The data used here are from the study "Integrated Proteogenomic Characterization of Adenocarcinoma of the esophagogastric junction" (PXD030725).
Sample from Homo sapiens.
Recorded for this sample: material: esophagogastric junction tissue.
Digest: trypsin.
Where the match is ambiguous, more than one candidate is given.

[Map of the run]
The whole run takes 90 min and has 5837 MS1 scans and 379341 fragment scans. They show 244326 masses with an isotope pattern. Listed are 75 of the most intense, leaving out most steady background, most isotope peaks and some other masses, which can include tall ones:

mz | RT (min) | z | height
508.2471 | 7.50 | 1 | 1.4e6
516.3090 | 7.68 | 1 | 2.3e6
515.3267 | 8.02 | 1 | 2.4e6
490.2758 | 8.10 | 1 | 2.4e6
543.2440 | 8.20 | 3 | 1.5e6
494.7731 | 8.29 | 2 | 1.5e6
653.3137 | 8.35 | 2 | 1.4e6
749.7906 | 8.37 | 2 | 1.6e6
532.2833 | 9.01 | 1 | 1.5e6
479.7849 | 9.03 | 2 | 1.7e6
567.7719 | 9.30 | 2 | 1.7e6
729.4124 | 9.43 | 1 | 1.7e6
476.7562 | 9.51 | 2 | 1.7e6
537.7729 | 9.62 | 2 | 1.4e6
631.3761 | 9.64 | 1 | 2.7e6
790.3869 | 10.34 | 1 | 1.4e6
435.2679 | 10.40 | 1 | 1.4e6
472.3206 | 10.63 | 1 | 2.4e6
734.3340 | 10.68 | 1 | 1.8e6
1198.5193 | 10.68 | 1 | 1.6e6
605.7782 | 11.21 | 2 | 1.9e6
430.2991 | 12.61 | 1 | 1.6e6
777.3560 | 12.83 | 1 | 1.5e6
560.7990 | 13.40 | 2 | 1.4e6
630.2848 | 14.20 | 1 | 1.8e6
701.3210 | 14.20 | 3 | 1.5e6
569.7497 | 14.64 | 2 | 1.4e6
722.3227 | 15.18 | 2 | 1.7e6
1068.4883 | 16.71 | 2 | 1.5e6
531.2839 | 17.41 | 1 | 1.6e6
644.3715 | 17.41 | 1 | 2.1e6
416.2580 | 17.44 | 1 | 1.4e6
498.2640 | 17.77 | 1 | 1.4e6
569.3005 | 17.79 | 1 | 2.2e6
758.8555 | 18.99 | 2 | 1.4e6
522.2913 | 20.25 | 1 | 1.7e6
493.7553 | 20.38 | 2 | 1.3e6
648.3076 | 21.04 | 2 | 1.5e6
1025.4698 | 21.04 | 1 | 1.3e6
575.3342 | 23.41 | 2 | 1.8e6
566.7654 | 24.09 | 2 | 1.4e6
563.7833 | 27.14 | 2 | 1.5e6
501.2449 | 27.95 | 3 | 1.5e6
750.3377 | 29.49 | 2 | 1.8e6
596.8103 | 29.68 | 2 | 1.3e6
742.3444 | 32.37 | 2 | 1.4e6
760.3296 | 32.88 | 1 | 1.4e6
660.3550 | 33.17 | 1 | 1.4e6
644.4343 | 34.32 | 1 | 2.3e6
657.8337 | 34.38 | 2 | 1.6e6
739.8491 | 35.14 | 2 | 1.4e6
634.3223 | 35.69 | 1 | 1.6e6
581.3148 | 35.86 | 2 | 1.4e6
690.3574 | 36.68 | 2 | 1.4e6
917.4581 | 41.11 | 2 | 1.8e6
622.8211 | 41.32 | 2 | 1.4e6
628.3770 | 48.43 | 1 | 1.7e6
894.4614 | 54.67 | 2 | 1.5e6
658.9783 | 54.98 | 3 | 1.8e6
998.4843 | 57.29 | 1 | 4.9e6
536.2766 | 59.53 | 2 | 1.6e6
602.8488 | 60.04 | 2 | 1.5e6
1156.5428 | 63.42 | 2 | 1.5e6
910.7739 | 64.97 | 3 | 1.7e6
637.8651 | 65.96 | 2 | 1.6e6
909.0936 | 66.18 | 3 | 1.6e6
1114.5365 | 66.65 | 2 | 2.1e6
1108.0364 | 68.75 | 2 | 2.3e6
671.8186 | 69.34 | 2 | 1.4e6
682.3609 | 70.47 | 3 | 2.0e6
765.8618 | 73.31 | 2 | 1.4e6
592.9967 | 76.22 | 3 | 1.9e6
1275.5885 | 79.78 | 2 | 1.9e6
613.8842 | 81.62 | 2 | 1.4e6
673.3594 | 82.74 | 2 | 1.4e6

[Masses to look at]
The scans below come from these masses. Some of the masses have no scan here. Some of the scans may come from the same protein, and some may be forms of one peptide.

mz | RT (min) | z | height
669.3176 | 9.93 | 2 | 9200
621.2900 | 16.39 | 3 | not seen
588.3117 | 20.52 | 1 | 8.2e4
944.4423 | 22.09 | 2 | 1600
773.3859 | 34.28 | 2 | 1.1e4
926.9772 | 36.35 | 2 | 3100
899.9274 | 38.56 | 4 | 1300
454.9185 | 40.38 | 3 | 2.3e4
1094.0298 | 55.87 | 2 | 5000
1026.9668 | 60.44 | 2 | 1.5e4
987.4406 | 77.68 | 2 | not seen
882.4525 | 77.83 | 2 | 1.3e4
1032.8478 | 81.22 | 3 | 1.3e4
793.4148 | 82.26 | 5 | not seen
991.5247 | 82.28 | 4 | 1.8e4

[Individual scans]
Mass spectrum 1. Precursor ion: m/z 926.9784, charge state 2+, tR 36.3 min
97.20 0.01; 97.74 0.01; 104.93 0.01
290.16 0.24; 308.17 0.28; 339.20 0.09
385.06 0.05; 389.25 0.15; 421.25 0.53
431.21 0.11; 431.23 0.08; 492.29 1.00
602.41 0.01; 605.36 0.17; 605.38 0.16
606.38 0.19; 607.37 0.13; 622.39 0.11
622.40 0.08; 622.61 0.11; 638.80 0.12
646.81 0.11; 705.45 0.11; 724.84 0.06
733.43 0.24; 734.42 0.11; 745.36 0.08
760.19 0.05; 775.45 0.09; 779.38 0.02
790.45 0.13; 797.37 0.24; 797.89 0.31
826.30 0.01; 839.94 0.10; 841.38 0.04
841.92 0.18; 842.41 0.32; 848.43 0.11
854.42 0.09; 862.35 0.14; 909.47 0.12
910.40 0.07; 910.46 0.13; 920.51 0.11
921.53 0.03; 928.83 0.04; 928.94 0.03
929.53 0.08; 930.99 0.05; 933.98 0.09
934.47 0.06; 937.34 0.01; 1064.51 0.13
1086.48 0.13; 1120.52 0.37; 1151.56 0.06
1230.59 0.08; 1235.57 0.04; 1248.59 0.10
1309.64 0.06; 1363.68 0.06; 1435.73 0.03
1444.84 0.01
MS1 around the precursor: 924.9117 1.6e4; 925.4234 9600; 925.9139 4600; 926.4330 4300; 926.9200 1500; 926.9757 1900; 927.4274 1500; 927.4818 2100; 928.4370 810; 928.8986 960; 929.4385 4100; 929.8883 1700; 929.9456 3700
Annotation: 934.47: y(8) | 1120.52: y(10) +GE | 1248.59: y(11) +Q | 841.92: y(15)++ | 308.17: b(3) +AVH | 421.25: b(4) +L | 492.29: b(5) +A | 605.38: b(6) +L | 733.43: b(7) +Q | 790.45: b(8) +G | 1309.64: b(13) | 1230.59: y(11)-H2O | 290.16: b(3)-H2O | 646.81: b(13)-NH3++ | 705.45: a(7) | 842.41: y(15)++ isotope
Potential peptides:
  AVHLALQGESSSEHFLK | 0.99
Source protein: ADP-ribosylhydrolase ARH3 (ADPRS, Q9NX46)

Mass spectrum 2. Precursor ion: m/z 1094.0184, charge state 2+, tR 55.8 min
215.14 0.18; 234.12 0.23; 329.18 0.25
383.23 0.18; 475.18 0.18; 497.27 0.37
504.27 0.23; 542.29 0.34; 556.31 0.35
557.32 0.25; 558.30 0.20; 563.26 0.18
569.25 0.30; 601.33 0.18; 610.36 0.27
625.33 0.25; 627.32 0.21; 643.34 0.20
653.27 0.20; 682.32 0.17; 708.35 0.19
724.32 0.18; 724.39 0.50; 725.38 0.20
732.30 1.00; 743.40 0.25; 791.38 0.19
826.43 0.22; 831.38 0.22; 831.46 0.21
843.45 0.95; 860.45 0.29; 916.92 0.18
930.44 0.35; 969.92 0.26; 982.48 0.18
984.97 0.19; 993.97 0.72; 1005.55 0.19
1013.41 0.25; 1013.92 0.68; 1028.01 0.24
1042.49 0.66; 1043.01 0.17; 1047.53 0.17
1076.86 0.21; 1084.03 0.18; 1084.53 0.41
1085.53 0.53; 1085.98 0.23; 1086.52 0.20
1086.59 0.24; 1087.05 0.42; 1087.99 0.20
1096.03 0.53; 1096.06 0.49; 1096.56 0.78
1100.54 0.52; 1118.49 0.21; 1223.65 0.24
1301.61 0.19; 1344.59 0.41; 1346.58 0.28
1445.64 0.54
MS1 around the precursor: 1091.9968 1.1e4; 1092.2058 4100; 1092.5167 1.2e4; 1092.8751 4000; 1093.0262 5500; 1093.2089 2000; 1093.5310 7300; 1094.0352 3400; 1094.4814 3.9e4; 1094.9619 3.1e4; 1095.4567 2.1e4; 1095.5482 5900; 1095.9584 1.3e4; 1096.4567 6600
Annotation: 569.25: y(4) | 732.30: y(5) +Y | 831.38: y(6) +V | 1118.49: y(9) +DTA | 1344.59: y(11) +PE | 1445.64: y(12) +T | 993.97: y(17)++ | 329.18: b(3) +SLQ | 556.31: b(5) +LN | 643.34: b(6) +S | 843.45: b(8) +VT | 984.97: y(17)-H2O++ | 625.33: b(6)-H2O | 724.39: b(7)-H2O | 725.38: b(7)-NH3 | 826.43: b(8)-NH3
Potential peptides:
  SLQLNSVTPEDTAVYYC(cam)AR | 0.99
Source protein: Immunoglobulin heavy variable 6-1 (IGHV6-1, A0A0B4J1U7)

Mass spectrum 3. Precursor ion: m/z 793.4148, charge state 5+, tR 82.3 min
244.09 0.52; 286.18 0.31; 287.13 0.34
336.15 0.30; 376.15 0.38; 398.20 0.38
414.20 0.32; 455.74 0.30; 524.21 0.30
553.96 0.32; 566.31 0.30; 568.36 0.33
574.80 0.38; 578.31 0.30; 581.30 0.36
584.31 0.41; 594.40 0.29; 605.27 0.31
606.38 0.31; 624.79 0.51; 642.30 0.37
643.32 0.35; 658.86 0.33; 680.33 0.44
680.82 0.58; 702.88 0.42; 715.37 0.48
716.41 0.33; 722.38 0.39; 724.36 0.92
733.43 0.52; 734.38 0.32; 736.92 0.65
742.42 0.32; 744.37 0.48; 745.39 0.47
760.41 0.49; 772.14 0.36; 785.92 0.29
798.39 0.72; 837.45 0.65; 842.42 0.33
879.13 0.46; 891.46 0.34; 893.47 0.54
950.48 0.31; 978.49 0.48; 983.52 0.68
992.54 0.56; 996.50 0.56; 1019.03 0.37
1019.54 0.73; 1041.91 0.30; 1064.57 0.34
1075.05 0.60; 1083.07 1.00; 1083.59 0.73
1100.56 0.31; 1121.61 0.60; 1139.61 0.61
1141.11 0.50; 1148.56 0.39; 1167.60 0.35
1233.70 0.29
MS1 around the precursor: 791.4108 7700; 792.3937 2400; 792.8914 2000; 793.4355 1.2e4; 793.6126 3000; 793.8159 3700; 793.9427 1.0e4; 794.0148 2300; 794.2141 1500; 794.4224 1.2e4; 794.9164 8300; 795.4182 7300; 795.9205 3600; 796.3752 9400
Annotation: 760.41: y(6) | 624.79: y(11)++ | 891.46: y(16)++ | 983.52: y(18)++ +LA | 1019.03: y(19)++ +A | 1083.07: y(20)++ +Q | 722.38: y(20)+++ | 1139.61: y(21)++ +L | 996.50: b(10) | 1141.11: b(23)++ | 734.38: b(7)-NH3 | 978.49: b(10)-H2O | 574.80: b(12)-H2O++ | 287.13: int. SAQ | 1019.54: y(19)++ isotope
Potential peptides:
  LSAQLTHASSLGYN(deam)GAILQALAVHLALQGESSSEHFLK | 0.35
  LSAQ(deam)LTHASSLGYNGAILQALAVHLALQGESSSEHFLK | 0.15
  LSAQLTHASSLGYNGAILQALAVHLALQGESSSEHFLK at M+1 | 0.05
Source protein: ADP-ribosylhydrolase ARH3 (ADPRS, Q9NX46), if the peptide is right

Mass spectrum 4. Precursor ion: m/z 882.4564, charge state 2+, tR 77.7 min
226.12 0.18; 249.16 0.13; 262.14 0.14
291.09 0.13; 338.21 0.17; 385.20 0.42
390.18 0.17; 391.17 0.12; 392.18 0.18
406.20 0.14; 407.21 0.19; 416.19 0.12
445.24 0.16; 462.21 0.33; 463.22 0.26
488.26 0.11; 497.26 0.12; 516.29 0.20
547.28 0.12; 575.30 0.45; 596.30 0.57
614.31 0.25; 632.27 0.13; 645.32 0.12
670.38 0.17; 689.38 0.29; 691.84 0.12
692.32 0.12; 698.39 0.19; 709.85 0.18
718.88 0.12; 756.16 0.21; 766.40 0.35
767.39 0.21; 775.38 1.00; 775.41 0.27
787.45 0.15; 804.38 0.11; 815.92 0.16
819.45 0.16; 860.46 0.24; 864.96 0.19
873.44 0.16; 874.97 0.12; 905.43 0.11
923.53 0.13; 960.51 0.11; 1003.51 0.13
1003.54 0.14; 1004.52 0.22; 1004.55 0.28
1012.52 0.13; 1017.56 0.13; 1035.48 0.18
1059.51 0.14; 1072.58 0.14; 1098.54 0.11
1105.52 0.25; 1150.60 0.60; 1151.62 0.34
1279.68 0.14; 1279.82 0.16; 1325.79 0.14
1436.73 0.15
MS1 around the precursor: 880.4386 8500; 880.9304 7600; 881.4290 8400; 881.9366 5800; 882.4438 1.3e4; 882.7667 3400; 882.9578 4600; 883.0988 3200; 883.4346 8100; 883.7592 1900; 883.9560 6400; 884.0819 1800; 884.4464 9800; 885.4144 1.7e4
Annotation: 262.14: y(2) +DK | 462.21: y(4) +AE | 575.30: y(5) +L | 787.45: y(7) +VI | 1003.54: y(9) +SE | 1150.60: y(10) +F | 1436.73: y(14) | 718.88: y(14)++ | 775.41: y(15)++ +L | 385.20: b(4) | 614.31: b(7) +TGA | 670.38: y(6)-H2O | 709.85: y(14)-H2O++ | 766.40: y(15)-H2O++ | 596.30: b(7)-H2O | 873.44: prec-H2O++
Potential peptides:
  DVLGTGAFSEVILAEDK | 0.99
Source protein: Calcium/calmodulin-dependent protein kinase type 1 (CAMK1, Q14012)

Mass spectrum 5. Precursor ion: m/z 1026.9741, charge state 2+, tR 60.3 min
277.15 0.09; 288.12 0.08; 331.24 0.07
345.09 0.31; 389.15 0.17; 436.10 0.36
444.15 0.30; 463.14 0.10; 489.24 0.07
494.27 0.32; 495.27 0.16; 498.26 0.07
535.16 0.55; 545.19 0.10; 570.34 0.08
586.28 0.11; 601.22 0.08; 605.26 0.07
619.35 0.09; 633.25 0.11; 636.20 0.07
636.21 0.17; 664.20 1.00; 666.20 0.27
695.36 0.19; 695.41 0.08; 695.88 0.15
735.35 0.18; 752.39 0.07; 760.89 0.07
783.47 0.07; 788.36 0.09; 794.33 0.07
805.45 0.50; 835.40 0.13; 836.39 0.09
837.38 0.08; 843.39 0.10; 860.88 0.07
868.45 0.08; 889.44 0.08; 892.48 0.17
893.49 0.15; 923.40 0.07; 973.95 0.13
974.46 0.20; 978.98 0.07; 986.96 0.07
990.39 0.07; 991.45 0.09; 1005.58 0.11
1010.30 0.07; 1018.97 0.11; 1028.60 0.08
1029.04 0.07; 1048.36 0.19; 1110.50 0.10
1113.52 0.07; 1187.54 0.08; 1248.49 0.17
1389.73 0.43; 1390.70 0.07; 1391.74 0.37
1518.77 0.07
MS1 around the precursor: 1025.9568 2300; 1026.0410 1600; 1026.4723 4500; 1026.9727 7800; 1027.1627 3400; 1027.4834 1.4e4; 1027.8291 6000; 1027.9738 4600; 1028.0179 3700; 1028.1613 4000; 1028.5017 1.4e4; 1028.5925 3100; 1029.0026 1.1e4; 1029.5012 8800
Annotation: 494.27: y(4) | 805.45: y(7) +PTL | 892.48: y(8) +S | 1005.58: y(9) +L | 1389.73: y(13) | 695.36: y(13)++ | 1518.77: y(14) +E | 889.44: y(16)++ +C(cam)V | 436.10: b(3) +DC(cam)C(cam) | 535.16: b(4) +V | 664.20: b(5) +E | 1048.36: b(9) | 1248.49: b(11) +LS | 636.21: a(5) | 288.12: int. GTE | 498.26: int. PGTEL
Potential peptides:
  DC(cam)C(cam)VEPGTELSPTLPHQL | 0.90
Source protein: Calcium/calmodulin-dependent protein kinase type 1 (CAMK1, Q14012)

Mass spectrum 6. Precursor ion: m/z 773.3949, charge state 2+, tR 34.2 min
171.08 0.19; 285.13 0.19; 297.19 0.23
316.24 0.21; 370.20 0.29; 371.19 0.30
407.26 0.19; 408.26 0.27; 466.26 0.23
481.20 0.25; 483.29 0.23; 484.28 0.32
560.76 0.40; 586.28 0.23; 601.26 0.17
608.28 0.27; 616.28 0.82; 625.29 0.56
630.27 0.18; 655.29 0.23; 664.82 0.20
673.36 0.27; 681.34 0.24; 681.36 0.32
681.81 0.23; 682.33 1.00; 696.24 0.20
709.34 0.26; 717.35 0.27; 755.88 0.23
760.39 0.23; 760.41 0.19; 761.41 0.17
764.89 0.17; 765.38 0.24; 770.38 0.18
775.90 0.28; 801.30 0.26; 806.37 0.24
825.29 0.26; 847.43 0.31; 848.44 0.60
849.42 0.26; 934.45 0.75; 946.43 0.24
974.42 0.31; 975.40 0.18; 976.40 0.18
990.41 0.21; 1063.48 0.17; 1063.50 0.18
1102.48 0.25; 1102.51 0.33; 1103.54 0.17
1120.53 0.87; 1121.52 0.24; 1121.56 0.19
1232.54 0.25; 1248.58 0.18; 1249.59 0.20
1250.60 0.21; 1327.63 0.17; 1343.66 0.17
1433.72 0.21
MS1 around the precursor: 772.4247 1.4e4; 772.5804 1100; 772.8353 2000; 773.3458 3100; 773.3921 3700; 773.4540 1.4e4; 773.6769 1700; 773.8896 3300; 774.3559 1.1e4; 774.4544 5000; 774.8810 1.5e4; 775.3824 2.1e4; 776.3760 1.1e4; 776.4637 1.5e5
Compared with scan 1, this peptide measures about 307.17 Da lighter. Shared peaks include scan 1's y(8), y(10) and y(11). Moved by the same mass: scan 1's b(8) to 483.29 (b(5) here).
Annotation: 407.26: y(3) +FLK | 673.36: y(5) +EH | 760.39: y(6) +S | 847.43: y(7) +S | 934.45: y(8) +S | 1063.50: y(9) +E | 1120.53: y(10) +G | 560.76: y(10)++ | 1248.58: y(11) +Q | 681.34: y(12)++ +L | 483.29: b(5) | 1102.51: y(10)-H2O | 616.28: y(11)-NH3++ | 1343.66: y(12)-H2O | 408.26: b(4)-H2O | 466.26: b(5)-NH3 | 681.36: b(7)-H2O | 682.33: b(7)-NH3 | 1121.52: b(11)-H2O | 764.89: prec-NH3++ | 285.13: int. HF | 1249.59: y(11) isotope | 1250.60: y(11) 2nd isotope
Potential peptides:
  LALQGESSSEHFLK | 0.99
Source protein: ADP-ribosylhydrolase ARH3 (ADPRS, Q9NX46)

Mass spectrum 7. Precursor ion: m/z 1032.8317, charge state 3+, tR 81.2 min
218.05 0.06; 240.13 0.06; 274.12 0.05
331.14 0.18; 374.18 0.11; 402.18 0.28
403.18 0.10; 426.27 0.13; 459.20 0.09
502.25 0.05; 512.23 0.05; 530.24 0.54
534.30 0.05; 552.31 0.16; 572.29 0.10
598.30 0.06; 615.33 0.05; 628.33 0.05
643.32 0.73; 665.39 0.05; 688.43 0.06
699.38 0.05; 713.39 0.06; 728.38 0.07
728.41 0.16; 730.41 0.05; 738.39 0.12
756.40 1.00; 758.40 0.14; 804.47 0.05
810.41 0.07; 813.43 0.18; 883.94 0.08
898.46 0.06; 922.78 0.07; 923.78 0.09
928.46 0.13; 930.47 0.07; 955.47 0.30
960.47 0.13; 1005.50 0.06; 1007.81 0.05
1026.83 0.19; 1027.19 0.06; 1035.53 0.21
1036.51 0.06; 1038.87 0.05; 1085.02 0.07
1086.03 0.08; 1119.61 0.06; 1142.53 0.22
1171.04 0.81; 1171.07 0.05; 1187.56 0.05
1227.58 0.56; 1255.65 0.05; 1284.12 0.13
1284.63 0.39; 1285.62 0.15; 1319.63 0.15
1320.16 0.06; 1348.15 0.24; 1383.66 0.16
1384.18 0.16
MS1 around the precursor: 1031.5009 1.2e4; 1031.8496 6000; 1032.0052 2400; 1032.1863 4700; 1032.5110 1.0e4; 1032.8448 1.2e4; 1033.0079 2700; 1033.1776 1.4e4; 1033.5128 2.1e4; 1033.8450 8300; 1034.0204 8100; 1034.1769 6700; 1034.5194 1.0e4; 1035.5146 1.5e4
Annotation: 688.43: y(6) | 1255.65: y(11) | 628.33: y(11)++ | 728.38: y(13)++ +EA | 955.47: y(17)++ | 1085.02: y(19)++ +C(cam)V | 1142.53: y(20)++ +D | 1171.04: y(21)++ +G | 1227.58: y(22)++ +L | 1284.12: y(23)++ +L | 1319.63: y(24)++ +A | 1348.15: y(25)++ +G | 1383.66: y(26)++ +A | 922.78: y(26)+++ | 960.47: y(27)+++ +L | 331.14: b(3) +GC(cam)L | 402.18: b(4) +A | 459.20: b(5) +G | 530.24: b(6) +A | 643.32: b(7) +L | 756.40: b(8) +L | 813.43: b(9) +G | 928.46: b(10) +D | 1187.56: b(12) +C(cam)V | 512.23: b(6)-H2O | 738.39: b(8)-H2O | 374.18: a(4) | 615.33: a(7) | 728.41: a(8) | 1026.83: prec-H2O+++
Potential peptides:
  GC(cam)LAGALLGDC(cam)VGSFYEAHDTVDLTSVLR | 0.90
Source protein: ADP-ribosylhydrolase ARH3 (ADPRS, Q9NX46)

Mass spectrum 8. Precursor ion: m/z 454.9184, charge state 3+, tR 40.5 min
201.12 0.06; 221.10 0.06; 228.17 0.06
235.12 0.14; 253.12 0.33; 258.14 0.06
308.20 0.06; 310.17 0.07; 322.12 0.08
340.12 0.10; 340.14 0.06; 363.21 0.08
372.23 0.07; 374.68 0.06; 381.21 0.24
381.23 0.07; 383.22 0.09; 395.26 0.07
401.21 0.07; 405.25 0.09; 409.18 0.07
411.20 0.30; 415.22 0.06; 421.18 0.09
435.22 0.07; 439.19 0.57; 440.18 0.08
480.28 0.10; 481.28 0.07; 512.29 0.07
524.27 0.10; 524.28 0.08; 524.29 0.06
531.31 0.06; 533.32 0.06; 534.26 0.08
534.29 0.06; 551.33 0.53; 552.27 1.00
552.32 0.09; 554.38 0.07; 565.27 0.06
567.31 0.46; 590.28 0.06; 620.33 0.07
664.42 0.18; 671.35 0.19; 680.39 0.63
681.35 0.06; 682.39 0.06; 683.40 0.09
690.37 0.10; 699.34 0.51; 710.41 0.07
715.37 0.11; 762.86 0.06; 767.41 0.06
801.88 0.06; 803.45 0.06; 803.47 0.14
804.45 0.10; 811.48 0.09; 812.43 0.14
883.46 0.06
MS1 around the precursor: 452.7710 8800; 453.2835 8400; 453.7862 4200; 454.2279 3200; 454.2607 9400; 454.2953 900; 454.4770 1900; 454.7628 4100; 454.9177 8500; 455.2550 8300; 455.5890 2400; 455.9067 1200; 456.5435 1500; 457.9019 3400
Annotation: 253.12: y(2) +PH | 381.23: y(3) +K | 480.28: y(4) +V | 551.33: y(5) +A | 664.42: y(6) +L | 811.48: y(7) +F | 340.12: b(3) +HSD | 439.19: b(4) +V | 552.27: b(5) +L | 699.34: b(6) +F | 812.43: b(7) +L | 883.46: b(8) +A | 235.12: y(2)-H2O | 322.12: b(3)-H2O | 421.18: b(4)-H2O | 534.26: b(5)-H2O | 411.20: a(4) | 524.28: a(5) | 671.35: a(6) | 228.17: int. VK | 415.22: int. SDVL
Potential peptides:
  HSDVLFLAVKPH | 0.99
Source protein: Pyrroline-5-carboxylate reductase 1, mitochondrial (PYCR1, P32322) (or a close relative)

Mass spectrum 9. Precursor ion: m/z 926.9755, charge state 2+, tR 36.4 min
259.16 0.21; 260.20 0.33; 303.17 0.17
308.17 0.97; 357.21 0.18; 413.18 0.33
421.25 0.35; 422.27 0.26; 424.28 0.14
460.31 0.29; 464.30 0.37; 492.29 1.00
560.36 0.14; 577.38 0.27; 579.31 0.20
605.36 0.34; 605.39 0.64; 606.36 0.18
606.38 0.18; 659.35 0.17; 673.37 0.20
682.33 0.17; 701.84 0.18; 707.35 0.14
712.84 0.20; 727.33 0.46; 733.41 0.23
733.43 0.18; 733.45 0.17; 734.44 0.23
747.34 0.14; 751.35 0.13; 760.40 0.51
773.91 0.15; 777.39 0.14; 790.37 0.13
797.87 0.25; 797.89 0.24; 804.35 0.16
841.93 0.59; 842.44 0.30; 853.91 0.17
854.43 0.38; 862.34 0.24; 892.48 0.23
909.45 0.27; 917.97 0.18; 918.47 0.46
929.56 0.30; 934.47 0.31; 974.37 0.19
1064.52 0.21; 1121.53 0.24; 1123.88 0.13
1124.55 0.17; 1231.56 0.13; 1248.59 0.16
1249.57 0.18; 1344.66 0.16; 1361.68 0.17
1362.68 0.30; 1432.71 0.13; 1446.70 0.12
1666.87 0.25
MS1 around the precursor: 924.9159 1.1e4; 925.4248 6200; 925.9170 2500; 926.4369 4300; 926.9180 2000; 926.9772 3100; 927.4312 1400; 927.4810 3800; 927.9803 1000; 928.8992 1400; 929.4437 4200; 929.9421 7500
The same precursor as scan 1 and at about the same time. The peaks in common include scan 1's b(3), b(4), b(5), b(6), b(7), y(8), y(11) and y(15)++.
Annotation: 260.20: y(2) +LK | 673.37: y(5) +EHF | 760.40: y(6) +S | 934.47: y(8) +SS | 1248.59: y(11) +QGE | 1361.68: y(12) +L | 1432.71: y(13) +A | 841.93: y(15)++ +HL | 308.17: b(3) +AVH | 421.25: b(4) +L | 492.29: b(5) +A | 605.39: b(6) +L | 733.43: b(7) +Q | 1446.70: b(14) | 853.91: b(16)++ +FL | 1231.56: y(11)-NH3 | 1344.66: y(12)-NH3 | 464.30: a(5) | 577.38: a(6) | 917.97: prec-H2O++ | 918.47: prec-NH3++
Potential peptides:
  AVHLALQGESSSEHFLK | 0.99
Source protein: ADP-ribosylhydrolase ARH3 (ADPRS, Q9NX46)

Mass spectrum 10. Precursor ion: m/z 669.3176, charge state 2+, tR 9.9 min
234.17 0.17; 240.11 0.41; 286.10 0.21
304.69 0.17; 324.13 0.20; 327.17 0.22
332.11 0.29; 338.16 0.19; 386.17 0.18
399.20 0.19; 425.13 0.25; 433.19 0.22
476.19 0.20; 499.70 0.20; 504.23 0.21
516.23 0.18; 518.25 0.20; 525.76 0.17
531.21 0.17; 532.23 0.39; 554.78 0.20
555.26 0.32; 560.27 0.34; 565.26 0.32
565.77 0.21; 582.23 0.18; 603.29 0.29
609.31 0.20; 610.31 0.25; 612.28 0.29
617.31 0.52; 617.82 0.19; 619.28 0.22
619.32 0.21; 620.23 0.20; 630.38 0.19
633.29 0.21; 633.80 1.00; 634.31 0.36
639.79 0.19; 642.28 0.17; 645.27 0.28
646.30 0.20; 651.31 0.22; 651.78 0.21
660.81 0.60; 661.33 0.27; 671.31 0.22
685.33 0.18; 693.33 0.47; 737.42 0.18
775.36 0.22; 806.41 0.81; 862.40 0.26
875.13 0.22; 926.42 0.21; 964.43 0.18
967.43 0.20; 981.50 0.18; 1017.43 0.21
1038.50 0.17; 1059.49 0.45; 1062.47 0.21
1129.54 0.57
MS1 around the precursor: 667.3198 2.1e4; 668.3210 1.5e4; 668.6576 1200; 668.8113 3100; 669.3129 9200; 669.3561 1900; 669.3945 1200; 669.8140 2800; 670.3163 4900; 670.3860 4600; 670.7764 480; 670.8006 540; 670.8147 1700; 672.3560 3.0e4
Annotation: 693.33: y(6) | 806.41: y(7) +I | 1129.54: y(10) +ADH | 633.80: y(11)++ +H | 532.23: b(5) | 619.28: y(5)-NH3 | 338.16: y(6)-H2O++ | 1017.43: b(10)-NH3 | 504.23: a(5) | 660.81: prec-NH3++
Potential peptides:
  AHADHIGQGFER | 0.90
Source protein: Lysine-specific demethylase RSBN1L (RSBN1L, Q6PCB5)

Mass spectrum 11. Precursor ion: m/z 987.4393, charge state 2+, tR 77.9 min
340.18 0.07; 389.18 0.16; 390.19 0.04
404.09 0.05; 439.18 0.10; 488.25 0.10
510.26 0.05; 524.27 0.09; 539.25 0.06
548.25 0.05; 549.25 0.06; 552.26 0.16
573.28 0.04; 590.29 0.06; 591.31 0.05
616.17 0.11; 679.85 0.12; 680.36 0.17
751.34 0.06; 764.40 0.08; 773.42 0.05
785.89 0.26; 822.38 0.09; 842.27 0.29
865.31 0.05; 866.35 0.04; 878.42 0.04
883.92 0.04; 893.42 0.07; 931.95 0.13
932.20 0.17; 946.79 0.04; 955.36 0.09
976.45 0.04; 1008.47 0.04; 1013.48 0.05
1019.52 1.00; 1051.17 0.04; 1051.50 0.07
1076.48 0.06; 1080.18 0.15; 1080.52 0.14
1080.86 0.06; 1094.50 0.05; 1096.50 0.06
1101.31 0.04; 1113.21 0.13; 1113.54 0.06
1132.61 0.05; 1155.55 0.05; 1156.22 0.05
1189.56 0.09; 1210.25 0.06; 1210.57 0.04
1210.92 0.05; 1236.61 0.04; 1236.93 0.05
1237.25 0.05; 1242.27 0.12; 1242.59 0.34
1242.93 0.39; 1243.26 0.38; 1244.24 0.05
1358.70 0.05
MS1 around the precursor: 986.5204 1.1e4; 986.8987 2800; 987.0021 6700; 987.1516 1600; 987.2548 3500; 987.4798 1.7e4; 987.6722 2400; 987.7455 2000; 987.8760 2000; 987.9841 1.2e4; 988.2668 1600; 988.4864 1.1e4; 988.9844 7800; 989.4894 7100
Annotation: 764.40: y(6) | 1019.52: y(9) +PSA | 510.26: y(9)++ | 1132.61: y(10) +I | 1358.70: y(12) +PE | 679.85: y(12)++ | 785.89: y(14)++ +PD | 404.09: b(3) +C(pyrocam)ME | 616.17: b(5) +PD | 842.27: b(7) +PE | 955.36: b(8) +I | 439.18: int. EPDP | 524.27: int. PEIPS | 552.26: int. PDPEI
Potential peptides:
  C(pyrocam)MEPDPEIPSAFNSLQR | 0.40
Source protein: ADP-ribosylhydrolase ARH3 (ADPRS, Q9NX46), if the peptide is right

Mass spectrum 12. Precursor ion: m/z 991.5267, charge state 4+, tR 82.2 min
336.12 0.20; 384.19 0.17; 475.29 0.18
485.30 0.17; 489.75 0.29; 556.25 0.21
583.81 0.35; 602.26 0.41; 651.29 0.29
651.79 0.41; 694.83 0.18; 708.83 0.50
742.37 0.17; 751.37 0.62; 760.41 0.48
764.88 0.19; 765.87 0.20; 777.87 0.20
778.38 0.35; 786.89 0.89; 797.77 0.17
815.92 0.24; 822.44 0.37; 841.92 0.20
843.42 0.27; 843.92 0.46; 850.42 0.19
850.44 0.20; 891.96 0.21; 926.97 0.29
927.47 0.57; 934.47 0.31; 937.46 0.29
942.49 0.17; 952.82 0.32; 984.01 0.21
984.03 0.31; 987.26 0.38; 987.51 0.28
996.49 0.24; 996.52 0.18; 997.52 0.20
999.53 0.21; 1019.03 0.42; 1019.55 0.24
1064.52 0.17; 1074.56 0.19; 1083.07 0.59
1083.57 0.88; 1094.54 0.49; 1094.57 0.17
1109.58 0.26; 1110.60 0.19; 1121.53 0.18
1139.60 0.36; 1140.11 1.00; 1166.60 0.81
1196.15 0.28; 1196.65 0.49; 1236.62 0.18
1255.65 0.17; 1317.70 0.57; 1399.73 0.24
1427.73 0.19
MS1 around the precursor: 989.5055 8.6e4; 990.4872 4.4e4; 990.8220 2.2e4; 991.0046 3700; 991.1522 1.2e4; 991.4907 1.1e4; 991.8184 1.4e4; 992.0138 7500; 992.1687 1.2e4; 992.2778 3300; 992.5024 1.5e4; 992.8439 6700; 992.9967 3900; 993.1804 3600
Relative to scan 9, this peptide measures about 2110.14 Da heavier. Shared peaks include scan 9's y(6), y(8) and y(15)++.
Annotation: 760.41: y(6) | 934.47: y(8) +SS | 841.92: y(15)++ | 926.97: y(17)++ +AV | 1019.03: y(19)++ +AL | 1083.07: y(20)++ +Q | 1139.60: y(21)++ +L | 1196.15: y(22)++ +I | 797.77: y(22)+++ | 1317.70: y(25)++ +N(deam)GA | 1427.73: y(27)++ +GY | 822.44: b(8) | 996.52: b(10) +SS | 1109.58: b(11) +L | 1166.60: b(12) +G | 583.81: b(12)++ | 751.37: b(15)++ +YN(deam)G | 786.89: b(16)++ +A | 843.42: b(17)++ +I | 999.53: b(20)++ +LQA | 764.88: y(14)-NH3++ | 1074.56: y(20)-NH3++ | 489.75: b(10)-H2O++ | 742.37: b(15)-H2O++ | 777.87: b(16)-H2O++ | 778.38: b(16)-NH3++ | 987.26: prec-NH3++++ | 336.12: int. GYN(deam) | 843.92: b(17)++ isotope | 927.47: y(17)++ isotope | 987.51: prec-NH3++++ isotope | 997.52: b(10) isotope | 1083.57: y(20)++ isotope | 1196.65: y(22)++ isotope
Potential peptides:
  LSAQLTHASSLGYN(deam)GAILQALAVHLALQGESSSEHFLK | 0.85
Source protein: ADP-ribosylhydrolase ARH3 (ADPRS, Q9NX46)

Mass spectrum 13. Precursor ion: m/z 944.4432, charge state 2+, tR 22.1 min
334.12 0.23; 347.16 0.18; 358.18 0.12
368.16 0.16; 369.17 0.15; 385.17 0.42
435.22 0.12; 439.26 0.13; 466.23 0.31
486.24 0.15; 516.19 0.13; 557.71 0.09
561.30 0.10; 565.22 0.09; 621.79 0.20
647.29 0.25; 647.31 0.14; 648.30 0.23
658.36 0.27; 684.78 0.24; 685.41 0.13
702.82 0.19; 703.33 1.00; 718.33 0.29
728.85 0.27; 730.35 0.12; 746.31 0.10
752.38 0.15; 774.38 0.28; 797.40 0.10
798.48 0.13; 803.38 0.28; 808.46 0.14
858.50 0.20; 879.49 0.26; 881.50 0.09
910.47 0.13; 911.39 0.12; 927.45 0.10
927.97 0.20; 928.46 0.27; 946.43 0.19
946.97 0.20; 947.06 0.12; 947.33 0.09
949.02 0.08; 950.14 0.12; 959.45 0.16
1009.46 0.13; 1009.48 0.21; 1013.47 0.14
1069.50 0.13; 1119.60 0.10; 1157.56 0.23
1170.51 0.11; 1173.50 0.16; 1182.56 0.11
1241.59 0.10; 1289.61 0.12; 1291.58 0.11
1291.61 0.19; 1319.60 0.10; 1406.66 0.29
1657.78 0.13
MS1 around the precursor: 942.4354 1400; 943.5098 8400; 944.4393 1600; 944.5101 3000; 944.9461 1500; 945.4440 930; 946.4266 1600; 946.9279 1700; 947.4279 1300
Annotation: 347.16: y(3) +DGR | 703.33: y(6) +QVE | 774.38: y(7) +A | 1069.50: y(10) +GTH | 1241.59: y(12) +AT | 702.82: y(13)++ +Y | 385.17: b(4) | 647.31: b(6) +VY | 718.33: b(7) +A | 1657.78: y(16)-H2O | 466.23: b(5)-H2O | 959.45: b(10)-H2O | 648.30: b(13)-H2O++ | 435.22: int. ATVY
Potential peptides:
  (+26)-EGATVYATGTHAQVEDGR | 0.40
Source protein: Pyrroline-5-carboxylate reductase 1, mitochondrial (PYCR1, P32322), if the peptide is right

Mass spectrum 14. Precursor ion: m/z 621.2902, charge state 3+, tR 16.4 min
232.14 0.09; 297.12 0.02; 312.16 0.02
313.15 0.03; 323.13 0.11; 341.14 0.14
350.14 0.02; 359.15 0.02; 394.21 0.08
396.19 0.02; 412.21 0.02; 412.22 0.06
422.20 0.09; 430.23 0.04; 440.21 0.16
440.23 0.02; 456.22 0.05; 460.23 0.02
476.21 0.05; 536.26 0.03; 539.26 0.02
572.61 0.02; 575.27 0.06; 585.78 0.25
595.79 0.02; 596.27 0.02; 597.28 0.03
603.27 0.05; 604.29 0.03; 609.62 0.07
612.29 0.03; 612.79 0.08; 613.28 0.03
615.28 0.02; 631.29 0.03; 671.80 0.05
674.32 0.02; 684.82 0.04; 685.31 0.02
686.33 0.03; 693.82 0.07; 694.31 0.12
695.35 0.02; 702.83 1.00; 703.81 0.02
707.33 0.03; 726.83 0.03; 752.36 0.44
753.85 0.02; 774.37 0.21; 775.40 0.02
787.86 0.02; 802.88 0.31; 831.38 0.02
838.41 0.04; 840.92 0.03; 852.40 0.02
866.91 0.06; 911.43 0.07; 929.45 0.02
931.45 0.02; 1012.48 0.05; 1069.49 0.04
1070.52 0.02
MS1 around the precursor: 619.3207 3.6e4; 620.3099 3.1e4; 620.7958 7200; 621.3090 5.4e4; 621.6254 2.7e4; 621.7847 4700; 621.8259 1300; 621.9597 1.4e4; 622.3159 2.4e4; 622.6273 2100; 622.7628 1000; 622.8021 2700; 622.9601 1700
Annotation: 232.14: y(2) +GR | 476.21: y(4) +ED | 575.27: y(5) +V | 774.37: y(7) +AQ | 911.43: y(8) +H | 456.22: y(8)++ | 1012.48: y(9) +T | 1069.49: y(10) +G | 585.78: y(11)++ +T | 702.83: y(13)++ +YA | 752.36: y(14)++ +V | 802.88: y(15)++ +T | 838.41: y(16)++ +A | 866.91: y(17)++ +G | 359.15: b(4) | 612.29: y(12)-H2O++ | 612.79: y(12)-NH3++ | 693.82: y(13)-H2O++ | 694.31: y(13)-NH3++ | 341.14: b(4)-H2O | 440.21: b(5)-H2O | 603.27: b(6)-H2O | 684.82: b(14)-H2O++ | 615.28: prec-H2O+++
Potential peptides:
  EGATVYATGTHAQVEDGR | 0.99
Source protein: Pyrroline-5-carboxylate reductase 1, mitochondrial (PYCR1, P32322)

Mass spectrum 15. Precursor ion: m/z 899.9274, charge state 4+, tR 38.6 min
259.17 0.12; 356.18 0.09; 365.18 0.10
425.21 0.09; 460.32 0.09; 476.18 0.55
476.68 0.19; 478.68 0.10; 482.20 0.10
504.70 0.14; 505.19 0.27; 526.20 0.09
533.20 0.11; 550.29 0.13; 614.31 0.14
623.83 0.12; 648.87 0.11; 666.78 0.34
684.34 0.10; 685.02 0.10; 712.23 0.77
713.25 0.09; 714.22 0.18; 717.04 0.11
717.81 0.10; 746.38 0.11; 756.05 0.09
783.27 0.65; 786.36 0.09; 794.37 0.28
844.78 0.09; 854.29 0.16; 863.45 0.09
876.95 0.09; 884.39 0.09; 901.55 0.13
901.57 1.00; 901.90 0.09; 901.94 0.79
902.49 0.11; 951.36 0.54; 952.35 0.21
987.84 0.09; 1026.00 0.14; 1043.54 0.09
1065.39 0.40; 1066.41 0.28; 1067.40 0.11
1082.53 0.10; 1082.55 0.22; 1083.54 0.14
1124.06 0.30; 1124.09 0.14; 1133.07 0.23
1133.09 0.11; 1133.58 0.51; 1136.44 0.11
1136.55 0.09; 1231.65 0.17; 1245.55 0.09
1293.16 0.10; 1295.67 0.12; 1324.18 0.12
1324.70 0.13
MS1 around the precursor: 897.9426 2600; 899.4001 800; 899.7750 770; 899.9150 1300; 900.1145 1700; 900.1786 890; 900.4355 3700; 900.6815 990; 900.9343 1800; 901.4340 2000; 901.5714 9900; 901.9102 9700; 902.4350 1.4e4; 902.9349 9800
Annotation: 712.23: y(5) | 783.27: y(6) +A | 854.29: y(7) +A | 951.36: y(8) +P | 476.18: y(8)++ | 504.70: y(9)++ +G | 1065.39: y(10) +G | 533.20: y(10)++ | 1136.44: y(11) +A | 666.78: y(13)++ +PV | 614.31: b(12)++ | 1026.00: b(20)++ | 684.34: b(20)+++ | 1082.55: b(21)++ +L | 1133.09: b(22)++ +T | 844.78: b(25)+++ +PVA | 1124.06: b(22)-H2O++
Potential peptides:
  KLQLGTSQEGQGQTASHGELLTPVAGGPAAGC(cam)C(cam)C(cam)R | 0.90
Source protein: Calcium/calmodulin-dependent protein kinase type 1 (CAMK1, Q14012)

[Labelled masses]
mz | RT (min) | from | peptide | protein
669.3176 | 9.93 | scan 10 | AHADHIGQGFER | RSBN1L
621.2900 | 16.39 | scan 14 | EGATVYATGTHAQVEDGR | PYCR1
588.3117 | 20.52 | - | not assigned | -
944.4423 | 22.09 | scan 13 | (+26)-EGATVYATGTHAQVEDGR (only a guess) | PYCR1, if the peptide is right
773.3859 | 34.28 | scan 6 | LALQGESSSEHFLK | ADPRS
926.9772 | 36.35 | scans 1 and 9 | AVHLALQGESSSEHFLK | ADPRS
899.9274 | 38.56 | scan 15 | KLQLGTSQEGQGQTASHGELLTPVAGGPAAGC(cam)C(cam)C(cam)R | CAMK1
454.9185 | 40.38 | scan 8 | HSDVLFLAVKPH | PYCR1 (or a close relative)
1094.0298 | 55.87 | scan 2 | SLQLNSVTPEDTAVYYC(cam)AR | IGHV6-1
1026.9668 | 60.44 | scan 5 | DC(cam)C(cam)VEPGTELSPTLPHQL | CAMK1
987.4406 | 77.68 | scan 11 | C(pyrocam)MEPDPEIPSAFNSLQR (only a guess) | ADPRS, if the peptide is right
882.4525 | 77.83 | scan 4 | DVLGTGAFSEVILAEDK | CAMK1
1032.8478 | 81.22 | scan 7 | GC(cam)LAGALLGDC(cam)VGSFYEAHDTVDLTSVLR | ADPRS
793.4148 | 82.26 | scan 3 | LSAQLTHASSLGYN(deam)GAILQALAVHLALQGESSSEHFLK (only a guess) | ADPRS, if the peptide is right
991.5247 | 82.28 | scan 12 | LSAQLTHASSLGYN(deam)GAILQALAVHLALQGESSSEHFLK | ADPRS

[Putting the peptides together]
- Scans 1, 6, 7, 9 and 12: 4 peptides of ADP-ribosylhydrolase ARH3 (ADPRS, Q9NX46). These scans cover residues 25-53 and 176-213 of its 363 residues. Scans 3 and 11 may belong here too.
- Scans 4, 5 and 15: 3 peptides of Calcium/calmodulin-dependent protein kinase type 1 (CAMK1, Q14012). These scans cover residues 24-40 and 318-370 of its 370 residues.
- Scans 8 and 14: 2 peptides of Pyrroline-5-carboxylate reductase 1, mitochondrial (PYCR1, P32322). These scans cover residues 62-73 and 130-147 of its 319 residues. 1 of the peptides could also come from a close relative. Scan 13 may belong here too.